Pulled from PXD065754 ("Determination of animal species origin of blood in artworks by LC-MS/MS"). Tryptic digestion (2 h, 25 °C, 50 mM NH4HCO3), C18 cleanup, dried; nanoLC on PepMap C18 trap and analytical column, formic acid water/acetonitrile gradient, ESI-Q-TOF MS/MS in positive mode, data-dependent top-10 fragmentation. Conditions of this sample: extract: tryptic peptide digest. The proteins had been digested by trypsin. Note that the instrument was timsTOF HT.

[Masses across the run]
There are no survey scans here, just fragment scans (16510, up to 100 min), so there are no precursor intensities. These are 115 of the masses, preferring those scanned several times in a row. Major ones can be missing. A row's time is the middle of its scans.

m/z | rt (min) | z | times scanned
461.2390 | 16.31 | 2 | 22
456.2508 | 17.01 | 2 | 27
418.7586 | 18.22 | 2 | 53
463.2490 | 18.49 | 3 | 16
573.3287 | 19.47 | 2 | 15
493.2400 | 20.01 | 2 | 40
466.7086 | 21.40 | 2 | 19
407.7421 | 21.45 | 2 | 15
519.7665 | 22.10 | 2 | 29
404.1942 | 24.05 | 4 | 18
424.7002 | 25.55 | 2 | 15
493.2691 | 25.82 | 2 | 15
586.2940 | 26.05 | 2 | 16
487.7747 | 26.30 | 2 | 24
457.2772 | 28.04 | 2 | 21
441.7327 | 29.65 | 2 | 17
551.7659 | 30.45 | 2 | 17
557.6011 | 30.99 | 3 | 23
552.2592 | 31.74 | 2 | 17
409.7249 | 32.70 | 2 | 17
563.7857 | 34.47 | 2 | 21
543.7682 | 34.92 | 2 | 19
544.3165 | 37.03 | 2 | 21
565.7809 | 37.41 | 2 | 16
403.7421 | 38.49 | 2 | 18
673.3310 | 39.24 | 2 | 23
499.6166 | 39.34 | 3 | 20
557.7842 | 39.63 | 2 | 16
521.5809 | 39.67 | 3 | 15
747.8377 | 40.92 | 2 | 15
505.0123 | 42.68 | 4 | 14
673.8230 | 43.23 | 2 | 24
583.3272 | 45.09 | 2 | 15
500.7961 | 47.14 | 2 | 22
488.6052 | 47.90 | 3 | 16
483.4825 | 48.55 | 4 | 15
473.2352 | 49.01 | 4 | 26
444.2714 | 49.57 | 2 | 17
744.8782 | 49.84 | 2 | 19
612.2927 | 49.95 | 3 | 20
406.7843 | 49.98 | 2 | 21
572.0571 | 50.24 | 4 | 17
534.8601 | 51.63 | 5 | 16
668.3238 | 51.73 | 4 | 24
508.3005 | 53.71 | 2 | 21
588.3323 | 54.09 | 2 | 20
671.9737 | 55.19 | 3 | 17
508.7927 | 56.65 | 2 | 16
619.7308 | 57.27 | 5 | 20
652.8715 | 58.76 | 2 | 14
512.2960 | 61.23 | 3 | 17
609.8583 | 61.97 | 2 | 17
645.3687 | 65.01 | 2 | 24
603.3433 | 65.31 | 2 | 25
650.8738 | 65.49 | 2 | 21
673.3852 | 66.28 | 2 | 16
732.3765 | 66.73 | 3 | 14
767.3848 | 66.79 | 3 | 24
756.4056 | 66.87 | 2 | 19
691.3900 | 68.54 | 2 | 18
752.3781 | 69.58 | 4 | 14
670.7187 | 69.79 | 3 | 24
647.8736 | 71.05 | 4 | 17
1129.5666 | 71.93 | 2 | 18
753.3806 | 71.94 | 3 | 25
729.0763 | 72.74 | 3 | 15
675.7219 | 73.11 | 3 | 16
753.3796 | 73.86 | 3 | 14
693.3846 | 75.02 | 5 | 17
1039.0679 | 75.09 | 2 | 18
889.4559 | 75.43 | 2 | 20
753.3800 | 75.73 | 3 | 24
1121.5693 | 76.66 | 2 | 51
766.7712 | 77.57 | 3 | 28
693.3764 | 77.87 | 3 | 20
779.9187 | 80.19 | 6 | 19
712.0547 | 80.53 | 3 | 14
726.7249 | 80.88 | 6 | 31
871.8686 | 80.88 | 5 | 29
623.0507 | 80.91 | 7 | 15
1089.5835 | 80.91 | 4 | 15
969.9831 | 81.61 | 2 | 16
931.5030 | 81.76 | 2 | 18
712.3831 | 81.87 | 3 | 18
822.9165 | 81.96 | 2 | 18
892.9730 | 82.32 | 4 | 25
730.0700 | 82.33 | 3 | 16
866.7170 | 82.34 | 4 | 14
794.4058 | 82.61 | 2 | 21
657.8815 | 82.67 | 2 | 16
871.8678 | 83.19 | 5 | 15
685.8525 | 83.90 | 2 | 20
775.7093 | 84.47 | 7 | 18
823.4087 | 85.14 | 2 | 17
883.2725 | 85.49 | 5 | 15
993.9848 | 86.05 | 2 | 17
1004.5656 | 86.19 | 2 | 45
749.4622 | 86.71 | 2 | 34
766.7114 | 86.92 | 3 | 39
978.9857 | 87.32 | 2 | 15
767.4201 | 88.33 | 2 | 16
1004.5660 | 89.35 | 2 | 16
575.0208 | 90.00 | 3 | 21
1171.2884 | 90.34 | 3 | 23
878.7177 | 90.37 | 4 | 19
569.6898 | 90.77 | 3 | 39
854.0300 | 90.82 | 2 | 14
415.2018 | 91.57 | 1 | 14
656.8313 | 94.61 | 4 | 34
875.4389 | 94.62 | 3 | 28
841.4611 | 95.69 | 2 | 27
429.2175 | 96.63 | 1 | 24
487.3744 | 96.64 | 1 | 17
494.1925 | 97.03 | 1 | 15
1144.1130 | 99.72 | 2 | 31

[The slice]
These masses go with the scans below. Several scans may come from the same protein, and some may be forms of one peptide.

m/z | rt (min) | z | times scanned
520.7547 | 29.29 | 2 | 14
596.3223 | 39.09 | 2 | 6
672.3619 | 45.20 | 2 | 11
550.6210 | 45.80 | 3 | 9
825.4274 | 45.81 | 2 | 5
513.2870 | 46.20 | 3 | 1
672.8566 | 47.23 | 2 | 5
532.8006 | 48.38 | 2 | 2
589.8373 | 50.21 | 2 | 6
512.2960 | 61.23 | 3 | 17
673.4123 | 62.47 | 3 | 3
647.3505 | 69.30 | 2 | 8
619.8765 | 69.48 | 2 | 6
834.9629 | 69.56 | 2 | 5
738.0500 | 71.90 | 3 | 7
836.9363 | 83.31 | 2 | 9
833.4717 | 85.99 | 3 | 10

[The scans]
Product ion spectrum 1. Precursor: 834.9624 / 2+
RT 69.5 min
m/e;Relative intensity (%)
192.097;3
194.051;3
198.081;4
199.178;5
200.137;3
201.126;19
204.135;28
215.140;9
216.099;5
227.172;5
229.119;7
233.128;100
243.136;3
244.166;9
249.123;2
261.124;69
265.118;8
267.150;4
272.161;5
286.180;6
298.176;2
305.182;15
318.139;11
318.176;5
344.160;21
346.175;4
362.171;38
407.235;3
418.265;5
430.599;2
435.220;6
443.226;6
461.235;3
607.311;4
Rank 1: PYTVALTSYALALTGK
Confidence: 0.65
Annotation: 204.135 y2, 215.140 internal LT, 233.128 a2, 261.124 b2, 265.118 internal YT, 272.161 internal TVA, 305.182 y3, 344.160 b3-H2O, 362.171 b3, 418.265 y4, 435.220 internal YTVA, 443.226 b4-H2O, 461.235 b4

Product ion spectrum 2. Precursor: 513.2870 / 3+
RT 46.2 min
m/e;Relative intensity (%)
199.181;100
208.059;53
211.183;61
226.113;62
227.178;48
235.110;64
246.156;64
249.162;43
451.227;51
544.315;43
Rank 1: ALHELPGLYAVQAR
Confidence: 0.50
Annotation: 246.156 y2, 451.227 b4, 544.315 y5

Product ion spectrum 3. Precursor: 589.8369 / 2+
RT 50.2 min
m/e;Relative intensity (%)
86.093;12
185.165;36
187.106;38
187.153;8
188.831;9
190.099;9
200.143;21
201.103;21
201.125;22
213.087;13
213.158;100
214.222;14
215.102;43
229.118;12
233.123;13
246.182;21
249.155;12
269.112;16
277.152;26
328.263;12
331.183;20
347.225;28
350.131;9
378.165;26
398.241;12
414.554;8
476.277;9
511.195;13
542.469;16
Rank 1: LVDVYLETVK
Confidence: 0.60
Annotation: 185.165 a2, 213.158 b2, 246.182 y2, 347.225 y3, 378.165 internal DVY, 476.277 y4

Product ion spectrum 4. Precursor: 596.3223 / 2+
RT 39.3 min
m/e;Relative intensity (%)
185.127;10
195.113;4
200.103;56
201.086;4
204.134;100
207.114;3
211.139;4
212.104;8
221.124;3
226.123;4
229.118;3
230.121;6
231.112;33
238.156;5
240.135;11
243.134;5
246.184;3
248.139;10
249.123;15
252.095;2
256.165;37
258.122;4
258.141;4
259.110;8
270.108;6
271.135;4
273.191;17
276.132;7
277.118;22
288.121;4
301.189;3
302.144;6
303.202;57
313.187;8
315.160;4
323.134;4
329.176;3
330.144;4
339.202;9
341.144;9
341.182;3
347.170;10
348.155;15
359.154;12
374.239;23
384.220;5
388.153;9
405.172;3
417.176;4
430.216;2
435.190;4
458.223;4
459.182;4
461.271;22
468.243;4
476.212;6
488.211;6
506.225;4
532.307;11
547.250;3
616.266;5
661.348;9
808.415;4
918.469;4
Rank 1: AIAQFEASAVGK
Confidence: 0.99
Annotation: 185.127 b2, 200.103 internal AQ, 201.086 internal EA, 204.134 y2, 238.156 b3-H2O, 248.139 internal QF-CO, 249.123 internal FE-CO, 256.165 b3, 258.141 y6-NH3++, 270.108 internal EAS-H2O, 276.132 internal QF, 277.118 internal FE, 288.121 internal EAS, 303.202 y3, 313.187 internal IAQ, 330.144 internal FEA-H2O, 347.170 internal AQF, 348.155 internal FEA, 359.154 internal EASA, 374.239 y4, 384.220 b4, 461.271 y5, 476.212 internal AQFE, 532.307 y6, 661.348 y7, 808.415 y8, 918.469 y9-H2O

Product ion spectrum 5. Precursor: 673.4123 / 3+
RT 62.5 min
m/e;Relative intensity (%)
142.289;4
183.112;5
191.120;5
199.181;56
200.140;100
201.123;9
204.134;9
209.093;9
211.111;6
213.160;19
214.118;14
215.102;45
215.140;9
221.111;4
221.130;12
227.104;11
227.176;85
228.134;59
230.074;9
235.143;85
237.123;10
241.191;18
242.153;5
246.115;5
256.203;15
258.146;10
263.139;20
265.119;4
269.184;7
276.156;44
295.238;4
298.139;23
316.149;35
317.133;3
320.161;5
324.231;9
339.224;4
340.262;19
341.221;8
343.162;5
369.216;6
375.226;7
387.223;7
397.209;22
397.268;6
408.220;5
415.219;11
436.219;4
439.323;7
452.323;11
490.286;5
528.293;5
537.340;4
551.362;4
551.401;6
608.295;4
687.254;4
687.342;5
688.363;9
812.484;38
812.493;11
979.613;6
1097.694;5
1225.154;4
Rank 1: VDTVIKPLLVQPGGILVEK
Confidence: 0.85
Annotation: 215.102 b2, 228.134 internal GGI, 258.146 y2-H2O, 276.156 y2, 298.139 b3-H2O, 316.149 b3, 375.226 y3, 387.223 a4, 397.209 b4-H2O, 415.219 b4, 452.323 internal IKPL, 528.293 b5, 537.340 internal PGGILV, 812.484 y8, 979.613 b9

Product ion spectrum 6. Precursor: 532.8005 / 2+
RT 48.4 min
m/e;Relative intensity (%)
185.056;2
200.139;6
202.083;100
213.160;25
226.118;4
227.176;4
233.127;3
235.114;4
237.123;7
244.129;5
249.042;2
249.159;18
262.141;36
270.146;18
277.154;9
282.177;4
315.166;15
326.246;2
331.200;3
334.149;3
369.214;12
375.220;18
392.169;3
Rank 1: SNLVIYLDK
Confidence: 0.90
Annotation: 185.056 b2-NH3, 202.083 b2, 213.160 internal LV, 244.129 y2-H2O, 249.159 internal IY-CO, 262.141 y2, 277.154 internal IY, 315.166 b3, 326.246 internal LVI, 375.220 y3

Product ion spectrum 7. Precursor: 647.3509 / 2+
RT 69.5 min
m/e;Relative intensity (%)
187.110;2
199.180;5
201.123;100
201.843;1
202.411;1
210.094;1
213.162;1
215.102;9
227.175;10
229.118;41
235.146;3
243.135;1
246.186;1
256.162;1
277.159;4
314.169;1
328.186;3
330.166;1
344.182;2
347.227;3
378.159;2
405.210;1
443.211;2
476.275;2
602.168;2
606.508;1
Rank 1: DLVDVYLETVK
Confidence: 0.99
Annotation: 201.123 a2, 215.102 internal VD, 229.118 b2, 243.135 internal LE, 314.169 internal VDV, 328.186 b3, 330.166 internal ETV, 344.182 internal LET, 347.227 y3, 443.211 b4, 476.275 y4

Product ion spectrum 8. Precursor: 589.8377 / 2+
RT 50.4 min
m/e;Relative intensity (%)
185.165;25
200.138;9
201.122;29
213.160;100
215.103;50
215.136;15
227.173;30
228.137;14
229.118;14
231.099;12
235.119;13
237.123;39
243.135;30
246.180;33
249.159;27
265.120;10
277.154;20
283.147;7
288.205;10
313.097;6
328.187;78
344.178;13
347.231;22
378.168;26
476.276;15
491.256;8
Relative to scan 7, the neutral mass is about 115.03 Da lighter. The peaks in common include scan 7's y3 and y4. Shifted by that mass: that scan's b3 to 213.160 (b2 here), b4 to 328.187 (b3 here).
Rank 1: LVDVYLETVK
Confidence: 0.98
Annotation: 185.165 a2, 201.122 internal TV, 213.160 b2, 215.103 internal VD, 231.099 internal ET, 243.135 internal LE, 246.180 y2, 249.159 internal YL-CO, 277.154 internal YL, 328.187 b3, 347.231 y3, 378.168 internal DVY, 476.276 y4

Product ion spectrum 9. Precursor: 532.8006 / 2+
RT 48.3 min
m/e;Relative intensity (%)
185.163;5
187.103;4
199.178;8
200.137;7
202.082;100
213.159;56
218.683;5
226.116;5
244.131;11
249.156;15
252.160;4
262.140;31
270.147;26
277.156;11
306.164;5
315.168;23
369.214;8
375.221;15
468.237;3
Same precursor as scan 6 and at about the same time. The peaks in common include that scan's b2, b3, y2 and y3.
Rank 1: SNLVIYLDK
Confidence: 0.95
Annotation: 202.082 b2, 213.159 internal LV, 244.131 y2-H2O, 262.140 y2, 277.156 internal IY, 315.168 b3, 375.221 y3

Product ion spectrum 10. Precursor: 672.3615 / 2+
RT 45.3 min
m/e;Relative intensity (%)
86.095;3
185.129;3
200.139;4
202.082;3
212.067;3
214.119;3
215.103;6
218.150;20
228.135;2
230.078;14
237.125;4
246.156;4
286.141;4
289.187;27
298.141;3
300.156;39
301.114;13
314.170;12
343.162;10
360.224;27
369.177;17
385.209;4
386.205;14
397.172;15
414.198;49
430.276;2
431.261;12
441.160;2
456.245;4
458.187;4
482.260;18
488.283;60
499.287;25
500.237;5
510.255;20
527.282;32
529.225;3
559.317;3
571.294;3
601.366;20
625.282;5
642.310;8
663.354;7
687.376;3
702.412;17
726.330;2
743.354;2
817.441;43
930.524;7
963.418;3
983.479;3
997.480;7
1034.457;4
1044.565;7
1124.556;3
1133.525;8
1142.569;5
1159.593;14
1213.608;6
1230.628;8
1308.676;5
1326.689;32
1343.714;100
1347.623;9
Rank 1: LADNLDTLGAAAAK
Confidence: 0.99
Annotation: 86.095 imm. L/I, 185.129 b2, 200.139 y2-H2O, 202.082 internal DN-CO, 214.119 internal AAA, 218.150 y2, 228.135 internal NL, 230.078 internal DN, 289.187 y3, 300.156 b3, 301.114 internal ADN, 343.162 internal DNL, 360.224 y4, 386.205 a4, 397.172 b4-NH3, 414.198 b4, 431.261 y5, 458.187 internal DNLD, 488.283 y6, 499.287 a5, 510.255 b5-NH3, 527.282 b5, 571.294 y12-H2O++, 601.366 y7, 625.282 b6-NH3, 642.310 b6, 663.354 p-H2O++, 702.412 y8, 726.330 b7-NH3, 743.354 b7, 817.441 y9, 930.524 y10, 1044.565 y11, 1142.569 y12-NH3, 1159.593 y12, 1213.608 y13-NH3, 1230.628 y13, 1343.714 p

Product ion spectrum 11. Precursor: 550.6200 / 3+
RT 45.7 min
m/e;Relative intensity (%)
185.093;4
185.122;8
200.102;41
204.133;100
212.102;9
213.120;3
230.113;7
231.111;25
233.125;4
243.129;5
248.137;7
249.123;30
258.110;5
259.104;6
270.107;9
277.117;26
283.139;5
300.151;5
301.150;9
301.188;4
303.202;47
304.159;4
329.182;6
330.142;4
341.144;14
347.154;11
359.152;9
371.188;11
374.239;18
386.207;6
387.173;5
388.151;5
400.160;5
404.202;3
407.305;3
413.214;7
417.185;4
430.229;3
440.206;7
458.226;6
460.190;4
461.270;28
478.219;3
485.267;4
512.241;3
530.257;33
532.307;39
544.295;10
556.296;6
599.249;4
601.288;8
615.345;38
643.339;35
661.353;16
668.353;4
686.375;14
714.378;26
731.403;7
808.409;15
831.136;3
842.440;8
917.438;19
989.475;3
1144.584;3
Relative to scan 4, the neutral mass is about 458.21 Da heavier. The peaks in common include that scan's y2, y3, y4, y5, y6, y7 and y8. Moved by the same mass: scan 4's b2 to 643.339 (b7 here), b3 to 714.378 (b8 here), b4 to 842.440 (b9 here).
Rank 1: ASGKDAIAQFEASAVGK
Confidence: 0.99
Annotation: 200.102 internal AQ, 204.133 y2, 230.113 b5++, 249.123 internal FE-CO, 277.117 internal FE, 301.150 internal GKD, 303.202 y3, 329.182 internal ASAV, 359.152 internal EASA, 371.188 internal DAIA, 374.239 y4, 461.270 y5, 512.241 b6-H2O, 530.257 b6, 532.307 y6, 615.345 a7, 643.339 b7, 661.353 y7, 714.378 b8, 808.409 y8, 842.440 b9

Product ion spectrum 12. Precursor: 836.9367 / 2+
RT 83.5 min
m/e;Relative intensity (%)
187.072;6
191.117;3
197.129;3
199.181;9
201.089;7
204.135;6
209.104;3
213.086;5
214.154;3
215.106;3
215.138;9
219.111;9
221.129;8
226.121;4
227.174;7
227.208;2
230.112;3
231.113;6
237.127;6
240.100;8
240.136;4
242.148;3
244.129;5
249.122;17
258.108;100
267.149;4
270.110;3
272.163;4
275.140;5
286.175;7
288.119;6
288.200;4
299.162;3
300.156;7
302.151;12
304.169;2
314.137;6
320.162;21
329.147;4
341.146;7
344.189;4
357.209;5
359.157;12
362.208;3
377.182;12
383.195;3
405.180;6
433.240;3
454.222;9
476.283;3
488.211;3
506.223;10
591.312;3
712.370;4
Rank 1: GEAFTLAATVFNYLR
Confidence: 0.90
Annotation: 187.072 b2, 230.112 a3, 240.100 b3-H2O, 244.129 internal AAT, 258.108 b3, 286.175 internal TLA, 288.200 y2, 302.151 internal AFT-H2O, 320.162 internal AFT, 362.208 internal FTL, 377.182 a4, 405.180 b4, 488.211 b5-H2O, 506.223 b5, 712.370 y5

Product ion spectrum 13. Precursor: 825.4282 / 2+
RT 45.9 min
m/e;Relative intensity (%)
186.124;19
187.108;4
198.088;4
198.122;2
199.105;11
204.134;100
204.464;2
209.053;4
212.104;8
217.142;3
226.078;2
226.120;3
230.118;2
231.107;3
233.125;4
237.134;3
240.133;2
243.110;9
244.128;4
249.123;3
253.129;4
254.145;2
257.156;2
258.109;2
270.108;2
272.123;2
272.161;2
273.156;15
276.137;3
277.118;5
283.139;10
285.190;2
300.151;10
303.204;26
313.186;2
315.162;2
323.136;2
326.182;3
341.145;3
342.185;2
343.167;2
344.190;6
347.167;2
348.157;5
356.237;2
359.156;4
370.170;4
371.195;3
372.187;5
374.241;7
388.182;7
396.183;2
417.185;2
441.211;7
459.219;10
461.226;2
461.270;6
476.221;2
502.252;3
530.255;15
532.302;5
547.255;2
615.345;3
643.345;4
Same neutral mass as scan 11, in a different charge state and at about the same time. Recurring here: scan 11's b6, b7, y2, y3, y4, y5 and y6.
Rank 1: ASGKDAIAQFEASAVGK
Confidence: 0.99
Annotation: 186.124 y2-H2O, 187.108 y2-NH3, 198.088 b3-H2O, 204.134 y2, 244.128 internal KD, 249.123 internal FE-CO, 273.156 internal SGK, 277.118 internal FE, 285.190 y3-H2O, 303.204 y3, 313.186 internal IAQ, 326.182 b4-H2O, 344.190 b4, 348.157 internal FEA, 359.156 internal EASA, 372.187 internal GKDA, 374.241 y4, 388.182 internal SGKD, 441.211 b5-H2O, 459.219 b5, 461.270 y5, 530.255 b6, 532.302 y6, 615.345 a7, 643.345 b7

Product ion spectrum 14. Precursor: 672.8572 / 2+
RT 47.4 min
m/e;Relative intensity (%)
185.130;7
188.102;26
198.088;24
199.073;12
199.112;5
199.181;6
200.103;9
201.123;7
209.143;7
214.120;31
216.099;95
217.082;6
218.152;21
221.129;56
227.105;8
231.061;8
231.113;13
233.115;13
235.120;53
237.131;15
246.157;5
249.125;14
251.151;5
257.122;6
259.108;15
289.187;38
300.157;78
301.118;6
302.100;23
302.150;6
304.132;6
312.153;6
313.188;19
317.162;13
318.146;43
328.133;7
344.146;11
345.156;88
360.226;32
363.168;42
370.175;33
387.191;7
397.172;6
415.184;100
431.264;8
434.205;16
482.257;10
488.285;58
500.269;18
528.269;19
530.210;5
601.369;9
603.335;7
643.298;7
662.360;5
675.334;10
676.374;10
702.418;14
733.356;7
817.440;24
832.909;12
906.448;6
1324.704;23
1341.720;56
Against scan 10, this peptide measures about 0.99 Da heavier. Recurring here: scan 10's y2, y3, y4, y5, y6, y7, y8 and y9. Shifted by that mass: scan 10's b4 to 415.184, b5 to 528.269, b6 to 643.298.
Rank 1: LADN(+0.98)LDTLGAAAAK
Confidence: 0.99
Annotation: 185.130 b2, 200.103 internal GAA, 201.123 y2-NH3, 214.120 internal AAA, 218.152 y2, 289.187 y3, 300.157 b3, 302.100 internal ADN(+0.98), 313.188 internal LGAA, 344.146 internal DN(+0.98)L, 360.226 y4, 387.191 a4, 397.172 b4-H2O, 415.184 b4, 431.264 y5, 488.285 y6, 528.269 b5, 601.369 y7, 643.298 b6, 702.418 y8, 817.440 y9

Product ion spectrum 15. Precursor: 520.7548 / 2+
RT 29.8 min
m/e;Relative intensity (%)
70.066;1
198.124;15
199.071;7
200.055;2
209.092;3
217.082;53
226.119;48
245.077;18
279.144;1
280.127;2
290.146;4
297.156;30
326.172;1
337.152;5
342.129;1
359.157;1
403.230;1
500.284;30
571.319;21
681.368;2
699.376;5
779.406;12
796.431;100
Rank 1: DEPQAPLDR
Confidence: 0.99
Annotation: 70.066 imm. P, 198.124 internal PQ-CO, 217.082 a2, 226.119 internal PQ, 245.077 b2, 290.146 y2, 297.156 internal PQA, 326.172 internal PLD, 342.129 b3, 403.230 y3, 500.284 y4, 571.319 y5, 681.368 y6-H2O, 699.376 y6, 779.406 y7-NH3, 796.431 y7

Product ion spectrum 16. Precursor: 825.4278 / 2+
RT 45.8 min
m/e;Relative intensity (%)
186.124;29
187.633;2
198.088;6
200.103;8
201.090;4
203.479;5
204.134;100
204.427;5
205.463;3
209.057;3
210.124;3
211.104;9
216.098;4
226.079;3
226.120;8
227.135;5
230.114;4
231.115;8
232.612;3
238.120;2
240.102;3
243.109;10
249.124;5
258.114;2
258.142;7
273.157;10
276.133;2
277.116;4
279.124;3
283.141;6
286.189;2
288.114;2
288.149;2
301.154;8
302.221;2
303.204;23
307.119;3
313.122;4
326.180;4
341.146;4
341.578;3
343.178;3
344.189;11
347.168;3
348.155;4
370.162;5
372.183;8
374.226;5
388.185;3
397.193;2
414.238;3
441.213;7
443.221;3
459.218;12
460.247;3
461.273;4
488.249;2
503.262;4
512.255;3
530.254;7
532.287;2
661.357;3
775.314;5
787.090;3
The same precursor as scan 13 and at about the same time. The peaks in common include that scan's b4, b5, b6, y2, y3 and y5.
Rank 1: ASGKDAIAQFEASAVGK
Confidence: 0.99
Annotation: 186.124 y2-H2O, 198.088 b3-H2O, 200.103 internal AQ, 204.134 y2, 216.098 b3, 230.114 internal ASA, 249.124 internal FE-CO, 258.142 internal SAV, 273.157 internal SGK, 276.133 internal QF, 277.116 internal FE, 303.204 y3, 326.180 b4-H2O, 344.189 b4, 347.168 internal AQF, 348.155 internal FEA, 388.185 internal SGKD, 441.213 b5-H2O, 459.218 b5, 461.273 y5, 512.255 b6-H2O, 530.254 b6, 661.357 y7

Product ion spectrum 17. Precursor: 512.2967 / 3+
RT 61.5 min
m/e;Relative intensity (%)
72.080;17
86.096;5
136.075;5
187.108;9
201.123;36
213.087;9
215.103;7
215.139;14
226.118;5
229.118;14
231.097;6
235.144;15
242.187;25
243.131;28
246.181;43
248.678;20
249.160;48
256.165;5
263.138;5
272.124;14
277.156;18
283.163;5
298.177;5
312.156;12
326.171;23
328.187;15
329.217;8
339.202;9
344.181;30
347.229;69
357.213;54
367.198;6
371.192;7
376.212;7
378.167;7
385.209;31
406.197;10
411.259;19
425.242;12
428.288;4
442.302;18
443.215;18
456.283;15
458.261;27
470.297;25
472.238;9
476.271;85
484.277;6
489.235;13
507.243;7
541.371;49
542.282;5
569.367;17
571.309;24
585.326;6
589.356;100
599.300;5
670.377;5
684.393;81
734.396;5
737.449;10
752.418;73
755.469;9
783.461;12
Against scan 7, this peptide measures about 241.18 Da heavier. The peaks in common include scan 7's y3 and y4. Shifted by that mass: scan 7's b2 to 470.297 (b4 here), b3 to 569.367 (b5 here), b4 to 684.393 (b6 here).
Rank 1: LKDLVDVYLETVK
Confidence: 0.99
Annotation: 72.080 imm. V, 86.096 imm. L/I, 136.075 imm. Y, 187.108 internal VD-CO, 201.123 internal TV, 213.087 internal ET-H2O, 215.103 internal VD, 229.118 internal DL, 231.097 internal ET, 235.144 internal VY-CO, 242.187 b2, 246.181 y2, 249.160 internal YL-CO, 263.138 internal VY, 277.156 internal YL, 326.171 internal LET-H2O, 328.187 internal DLV, 329.217 a3, 339.202 b3-H2O, 344.181 internal LET, 347.229 y3, 357.213 b3, 378.167 internal DVY, 406.197 internal YLE, 442.302 a4, 443.215 internal DLVD, 456.283 internal KDLV, 458.261 y4-H2O, 470.297 b4, 476.271 y4, 507.243 internal YLET, 541.371 a5, 569.367 b5, 589.356 y5, 684.393 b6, 752.418 y6, 755.469 a7, 783.461 b7

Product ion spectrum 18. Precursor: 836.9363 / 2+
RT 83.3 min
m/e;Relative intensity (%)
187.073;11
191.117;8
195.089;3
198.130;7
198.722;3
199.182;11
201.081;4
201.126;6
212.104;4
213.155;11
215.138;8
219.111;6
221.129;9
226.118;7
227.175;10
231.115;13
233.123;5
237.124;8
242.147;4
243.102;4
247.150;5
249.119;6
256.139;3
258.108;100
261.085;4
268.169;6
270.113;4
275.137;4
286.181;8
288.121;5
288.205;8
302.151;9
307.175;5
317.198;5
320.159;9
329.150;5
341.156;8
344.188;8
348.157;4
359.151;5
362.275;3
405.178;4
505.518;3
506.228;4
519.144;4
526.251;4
The same precursor as scan 12 and at about the same time. The peaks in common include scan 12's b2, b3, b4, b5 and y2.
Rank 1: GEAFTLAATVFNYLR
Confidence: 0.70
Annotation: 187.073 b2, 258.108 b3, 288.205 y2, 348.157 internal EAF, 405.178 b4, 506.228 b5

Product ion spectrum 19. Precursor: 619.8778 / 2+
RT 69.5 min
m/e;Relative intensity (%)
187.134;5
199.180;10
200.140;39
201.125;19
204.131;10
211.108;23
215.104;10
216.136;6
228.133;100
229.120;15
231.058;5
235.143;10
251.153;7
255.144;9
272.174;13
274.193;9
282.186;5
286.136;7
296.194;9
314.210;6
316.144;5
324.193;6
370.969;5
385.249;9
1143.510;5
Rank 1: LNLDVSVLLPR
Confidence: 0.45
Annotation: 200.140 a2, 201.125 internal LD-CO, 211.108 b2-NH3, 215.104 internal DV, 228.133 b2, 229.120 internal LD, 255.144 y2-NH3, 272.174 y2, 324.193 b3-NH3, 385.249 y3

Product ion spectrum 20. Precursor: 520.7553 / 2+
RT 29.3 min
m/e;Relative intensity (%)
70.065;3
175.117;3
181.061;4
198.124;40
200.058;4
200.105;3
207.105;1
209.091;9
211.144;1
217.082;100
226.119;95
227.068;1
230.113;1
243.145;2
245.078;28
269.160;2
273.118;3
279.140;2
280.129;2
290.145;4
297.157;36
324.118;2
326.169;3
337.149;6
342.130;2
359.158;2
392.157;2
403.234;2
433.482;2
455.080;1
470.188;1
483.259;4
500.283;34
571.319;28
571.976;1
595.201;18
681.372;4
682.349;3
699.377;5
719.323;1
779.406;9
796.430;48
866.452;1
The same precursor as scan 15. The peaks in common include scan 15's b2, b3, y2, y3, y4, y5, y6 and y7.
Rank 1: DEPQAPLDR
Confidence: 0.99
Annotation: 70.065 imm. P, 175.117 y1, 198.124 internal PQ-CO, 200.105 internal QA, 211.144 internal PL, 217.082 a2, 226.119 internal PQ, 227.068 b2-H2O, 245.078 b2, 273.118 y2-NH3, 290.145 y2, 297.157 internal PQA, 324.118 b3-H2O, 326.169 internal PLD, 342.130 b3, 403.234 y3, 470.188 b4, 483.259 y4-NH3, 500.283 y4, 571.319 y5, 681.372 y6-H2O, 682.349 y6-NH3, 699.377 y6, 779.406 y7-NH3, 796.430 y7

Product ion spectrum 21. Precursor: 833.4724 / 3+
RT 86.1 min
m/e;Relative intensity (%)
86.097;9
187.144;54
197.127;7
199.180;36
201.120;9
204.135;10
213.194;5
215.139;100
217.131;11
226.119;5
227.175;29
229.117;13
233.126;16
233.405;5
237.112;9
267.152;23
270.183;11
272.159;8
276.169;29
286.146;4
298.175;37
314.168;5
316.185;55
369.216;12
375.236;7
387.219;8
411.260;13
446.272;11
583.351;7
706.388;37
Rank 1: TITLTAFKPFFVELALPYAVTR
Confidence: 0.90
Annotation: 86.097 imm. L/I, 187.144 a2, 197.127 b2-H2O, 215.139 b2, 229.117 internal VE, 272.159 internal AVT, 276.169 y2, 298.175 b3-H2O, 314.168 internal ELA, 316.185 b3, 375.236 y3, 411.260 b4-H2O, 446.272 y4, 583.351 b6-H2O, 706.388 y6

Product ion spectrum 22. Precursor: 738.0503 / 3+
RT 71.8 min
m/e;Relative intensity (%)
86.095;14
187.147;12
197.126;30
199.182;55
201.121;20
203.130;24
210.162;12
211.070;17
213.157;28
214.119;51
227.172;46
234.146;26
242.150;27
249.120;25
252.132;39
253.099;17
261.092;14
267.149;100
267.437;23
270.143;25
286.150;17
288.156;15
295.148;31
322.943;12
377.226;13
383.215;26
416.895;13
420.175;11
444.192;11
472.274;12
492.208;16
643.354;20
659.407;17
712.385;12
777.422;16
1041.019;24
Rank 1: unassigned

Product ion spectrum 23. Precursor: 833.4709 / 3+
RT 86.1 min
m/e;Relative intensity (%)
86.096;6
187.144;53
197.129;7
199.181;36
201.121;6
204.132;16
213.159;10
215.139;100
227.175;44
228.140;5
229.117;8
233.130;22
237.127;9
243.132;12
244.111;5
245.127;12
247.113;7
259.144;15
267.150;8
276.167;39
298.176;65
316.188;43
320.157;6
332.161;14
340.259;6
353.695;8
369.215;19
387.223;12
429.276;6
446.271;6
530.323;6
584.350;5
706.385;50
Same precursor as scan 21 and at about the same time. The peaks in common include that scan's b2, b3, y2, y4 and y6.
Rank 1: TITLTAFKPFFVELALPYAVTR
Confidence: 0.90
Annotation: 86.096 imm. L/I, 187.144 a2, 197.129 b2-H2O, 215.139 b2, 229.117 internal VE, 243.132 internal EL, 245.127 internal PF, 259.144 y2-NH3, 276.167 y2, 298.176 b3-H2O, 316.188 b3, 332.161 internal PYA, 353.695 y6++, 387.223 internal TLTA, 429.276 b4, 446.271 y4, 530.323 b5, 706.385 y6

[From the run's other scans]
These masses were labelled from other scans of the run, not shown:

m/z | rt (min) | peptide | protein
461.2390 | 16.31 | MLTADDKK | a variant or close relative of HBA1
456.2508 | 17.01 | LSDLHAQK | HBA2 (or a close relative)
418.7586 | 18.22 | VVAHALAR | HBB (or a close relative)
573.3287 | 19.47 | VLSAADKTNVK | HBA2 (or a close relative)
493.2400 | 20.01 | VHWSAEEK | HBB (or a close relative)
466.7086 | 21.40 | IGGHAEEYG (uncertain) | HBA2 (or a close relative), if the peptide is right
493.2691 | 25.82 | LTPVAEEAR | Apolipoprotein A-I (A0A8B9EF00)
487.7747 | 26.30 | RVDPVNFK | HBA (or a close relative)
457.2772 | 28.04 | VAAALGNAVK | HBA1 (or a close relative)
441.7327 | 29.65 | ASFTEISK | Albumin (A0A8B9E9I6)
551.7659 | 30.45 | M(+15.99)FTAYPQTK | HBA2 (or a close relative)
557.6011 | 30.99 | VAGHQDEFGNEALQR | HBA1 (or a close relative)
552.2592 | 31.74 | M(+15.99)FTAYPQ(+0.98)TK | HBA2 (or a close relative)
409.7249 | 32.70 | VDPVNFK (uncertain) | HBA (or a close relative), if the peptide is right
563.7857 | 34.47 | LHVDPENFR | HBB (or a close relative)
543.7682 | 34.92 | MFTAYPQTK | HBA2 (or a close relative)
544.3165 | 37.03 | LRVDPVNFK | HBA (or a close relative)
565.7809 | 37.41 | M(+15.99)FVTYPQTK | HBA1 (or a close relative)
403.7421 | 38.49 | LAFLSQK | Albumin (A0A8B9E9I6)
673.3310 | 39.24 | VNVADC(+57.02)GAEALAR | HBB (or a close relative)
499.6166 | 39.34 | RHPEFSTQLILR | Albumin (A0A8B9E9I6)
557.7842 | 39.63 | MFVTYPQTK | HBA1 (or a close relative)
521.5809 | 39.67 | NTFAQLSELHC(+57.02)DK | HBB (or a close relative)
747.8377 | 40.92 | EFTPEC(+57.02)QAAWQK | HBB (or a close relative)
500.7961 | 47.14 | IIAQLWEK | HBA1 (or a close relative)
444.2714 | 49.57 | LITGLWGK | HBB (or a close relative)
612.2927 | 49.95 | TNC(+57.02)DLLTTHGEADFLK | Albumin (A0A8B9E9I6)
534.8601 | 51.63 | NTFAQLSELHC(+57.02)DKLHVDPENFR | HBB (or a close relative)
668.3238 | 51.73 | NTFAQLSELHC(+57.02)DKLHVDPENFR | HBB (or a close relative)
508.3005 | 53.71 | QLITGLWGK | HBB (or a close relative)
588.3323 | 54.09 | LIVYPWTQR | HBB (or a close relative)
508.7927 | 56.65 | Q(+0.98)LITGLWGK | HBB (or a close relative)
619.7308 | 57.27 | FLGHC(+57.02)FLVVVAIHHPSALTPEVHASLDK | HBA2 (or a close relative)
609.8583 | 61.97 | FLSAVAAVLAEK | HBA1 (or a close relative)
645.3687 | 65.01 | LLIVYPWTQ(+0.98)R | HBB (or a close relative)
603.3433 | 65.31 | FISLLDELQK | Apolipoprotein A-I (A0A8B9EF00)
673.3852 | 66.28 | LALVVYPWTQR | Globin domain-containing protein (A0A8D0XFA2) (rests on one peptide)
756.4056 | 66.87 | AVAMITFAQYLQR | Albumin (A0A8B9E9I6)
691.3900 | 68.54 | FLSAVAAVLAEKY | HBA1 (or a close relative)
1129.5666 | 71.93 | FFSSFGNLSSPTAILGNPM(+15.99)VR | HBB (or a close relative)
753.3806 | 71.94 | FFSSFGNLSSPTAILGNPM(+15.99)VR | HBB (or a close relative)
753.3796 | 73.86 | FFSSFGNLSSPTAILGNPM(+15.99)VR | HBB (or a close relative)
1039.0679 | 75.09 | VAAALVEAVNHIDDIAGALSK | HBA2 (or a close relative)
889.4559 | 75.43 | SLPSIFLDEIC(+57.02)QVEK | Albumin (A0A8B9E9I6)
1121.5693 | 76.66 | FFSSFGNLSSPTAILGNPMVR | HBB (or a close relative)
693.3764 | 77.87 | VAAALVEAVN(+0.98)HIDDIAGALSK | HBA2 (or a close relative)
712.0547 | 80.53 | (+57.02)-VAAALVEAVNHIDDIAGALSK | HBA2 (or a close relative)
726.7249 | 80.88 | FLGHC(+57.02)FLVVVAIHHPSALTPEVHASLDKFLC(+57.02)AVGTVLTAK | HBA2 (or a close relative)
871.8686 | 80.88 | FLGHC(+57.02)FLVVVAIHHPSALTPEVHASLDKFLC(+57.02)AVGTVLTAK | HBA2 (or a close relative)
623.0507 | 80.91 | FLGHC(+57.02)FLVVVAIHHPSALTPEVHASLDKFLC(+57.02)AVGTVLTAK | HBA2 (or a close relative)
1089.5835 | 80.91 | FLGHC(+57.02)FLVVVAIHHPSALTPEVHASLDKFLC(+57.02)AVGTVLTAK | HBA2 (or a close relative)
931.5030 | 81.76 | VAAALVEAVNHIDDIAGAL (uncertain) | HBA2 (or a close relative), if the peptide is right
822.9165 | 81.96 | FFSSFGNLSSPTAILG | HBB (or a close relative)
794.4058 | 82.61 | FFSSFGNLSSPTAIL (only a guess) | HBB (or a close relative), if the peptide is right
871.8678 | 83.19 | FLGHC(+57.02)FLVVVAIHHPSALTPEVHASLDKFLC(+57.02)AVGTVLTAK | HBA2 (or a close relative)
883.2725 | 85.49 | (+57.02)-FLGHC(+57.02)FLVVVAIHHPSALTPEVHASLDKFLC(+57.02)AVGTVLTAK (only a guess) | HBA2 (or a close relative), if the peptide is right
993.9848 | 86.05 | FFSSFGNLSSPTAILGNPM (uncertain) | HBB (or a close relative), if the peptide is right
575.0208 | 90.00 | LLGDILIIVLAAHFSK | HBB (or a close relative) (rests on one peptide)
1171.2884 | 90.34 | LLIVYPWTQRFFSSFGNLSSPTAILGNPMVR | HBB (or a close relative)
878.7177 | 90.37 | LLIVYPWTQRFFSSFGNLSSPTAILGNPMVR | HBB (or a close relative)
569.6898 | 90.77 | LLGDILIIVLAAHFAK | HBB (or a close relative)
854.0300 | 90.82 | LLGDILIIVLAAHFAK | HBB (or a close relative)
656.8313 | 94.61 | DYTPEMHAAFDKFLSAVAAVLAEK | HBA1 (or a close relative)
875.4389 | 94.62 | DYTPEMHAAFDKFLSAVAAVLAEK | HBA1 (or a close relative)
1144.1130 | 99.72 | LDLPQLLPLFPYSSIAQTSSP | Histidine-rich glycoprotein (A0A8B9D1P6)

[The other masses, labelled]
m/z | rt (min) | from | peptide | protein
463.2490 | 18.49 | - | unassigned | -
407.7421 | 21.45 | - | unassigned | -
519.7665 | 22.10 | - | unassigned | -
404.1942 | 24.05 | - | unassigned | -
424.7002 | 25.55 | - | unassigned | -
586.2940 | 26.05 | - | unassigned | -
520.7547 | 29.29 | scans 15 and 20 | DEPQAPLDR | Apolipoprotein A-I (A0A8B9EF00)
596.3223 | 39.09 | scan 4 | AIAQFEASAVGK | Apolipoprotein A-I (A0A8B9EF00)
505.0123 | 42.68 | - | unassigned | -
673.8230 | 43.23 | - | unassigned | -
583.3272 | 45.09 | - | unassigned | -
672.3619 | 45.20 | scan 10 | LADNLDTLGAAAAK | Apolipoprotein A-I (A0A8B9EF00)
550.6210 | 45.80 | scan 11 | ASGKDAIAQFEASAVGK | Apolipoprotein A-I (A0A8B9EF00)
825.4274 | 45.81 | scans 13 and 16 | ASGKDAIAQFEASAVGK | Apolipoprotein A-I (A0A8B9EF00)
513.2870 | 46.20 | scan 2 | ALHELPGLYAVQAR (uncertain) | A2ML1 protein (A0A8B9E791), if the peptide is right
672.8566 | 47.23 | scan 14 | LADN(+0.98)LDTLGAAAAK | Apolipoprotein A-I (A0A8B9EF00)
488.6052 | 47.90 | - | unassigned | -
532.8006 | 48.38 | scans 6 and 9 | SNLVIYLDK | Complement C3 (A0A8B9E180)
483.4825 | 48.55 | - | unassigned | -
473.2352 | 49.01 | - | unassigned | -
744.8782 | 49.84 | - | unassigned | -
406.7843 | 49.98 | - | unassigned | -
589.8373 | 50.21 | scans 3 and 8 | LVDVYLETVK | Apolipoprotein A-I (A0A8B9EF00)
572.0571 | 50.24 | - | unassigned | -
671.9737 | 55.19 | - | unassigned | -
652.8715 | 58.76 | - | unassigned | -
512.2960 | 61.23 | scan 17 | LKDLVDVYLETVK | Apolipoprotein A-I (A0A8B9EF00)
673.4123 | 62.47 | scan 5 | VDTVIKPLLVQPGGILVEK | A2ML1 protein (A0A8B9E791)
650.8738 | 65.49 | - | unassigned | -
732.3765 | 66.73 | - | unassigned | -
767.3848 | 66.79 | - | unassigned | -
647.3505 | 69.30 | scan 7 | DLVDVYLETVK | Apolipoprotein A-I (A0A8B9EF00)
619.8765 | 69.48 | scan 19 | LNLDVSVLLPR (only a guess) | Complement C3 (A0A8B9E180), if the peptide is right
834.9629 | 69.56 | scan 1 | PYTVALTSYALALTGK (uncertain) | Complement C3 (A0A8B9E180), if the peptide is right
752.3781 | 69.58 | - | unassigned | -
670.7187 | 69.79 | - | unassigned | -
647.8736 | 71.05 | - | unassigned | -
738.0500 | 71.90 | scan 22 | unassigned | -
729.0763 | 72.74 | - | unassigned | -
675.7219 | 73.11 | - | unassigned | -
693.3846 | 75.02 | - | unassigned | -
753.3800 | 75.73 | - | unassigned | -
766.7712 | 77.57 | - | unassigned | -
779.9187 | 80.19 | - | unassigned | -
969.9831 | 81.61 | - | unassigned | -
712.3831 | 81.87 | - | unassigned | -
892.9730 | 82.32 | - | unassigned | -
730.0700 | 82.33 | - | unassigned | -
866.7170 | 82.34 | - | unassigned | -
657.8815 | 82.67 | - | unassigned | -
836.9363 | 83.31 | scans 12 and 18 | GEAFTLAATVFNYLR | A2ML1 protein (A0A8B9E791)
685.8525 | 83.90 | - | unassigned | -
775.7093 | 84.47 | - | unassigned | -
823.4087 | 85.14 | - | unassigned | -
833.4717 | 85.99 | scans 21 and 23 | TITLTAFKPFFVELALPYAVTR | A2ML1 protein (A0A8B9E791)
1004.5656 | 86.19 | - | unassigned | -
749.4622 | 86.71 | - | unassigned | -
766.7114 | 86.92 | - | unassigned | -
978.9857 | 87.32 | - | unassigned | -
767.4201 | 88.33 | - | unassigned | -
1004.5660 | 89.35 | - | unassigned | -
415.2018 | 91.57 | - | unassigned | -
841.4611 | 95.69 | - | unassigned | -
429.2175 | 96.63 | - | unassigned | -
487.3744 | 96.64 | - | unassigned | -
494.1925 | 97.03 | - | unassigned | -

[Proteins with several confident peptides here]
- Scans 4, 7, 8, 10, 11, 13, 14, 15, 16, 17 and 20: 7 peptides of Apolipoprotein A-I (A0A8B9EF00). These scans cover residues 31-69 and 75-88 of its 270 residues. Scan 3 may belong here too.
- Scans 5, 12, 21 and 23: 3 peptides of A2ML1 protein (A0A8B9E791). These scans cover residues 645-681 and 756-774 of its 1281 residues. Scans 2 and 18 may belong here too.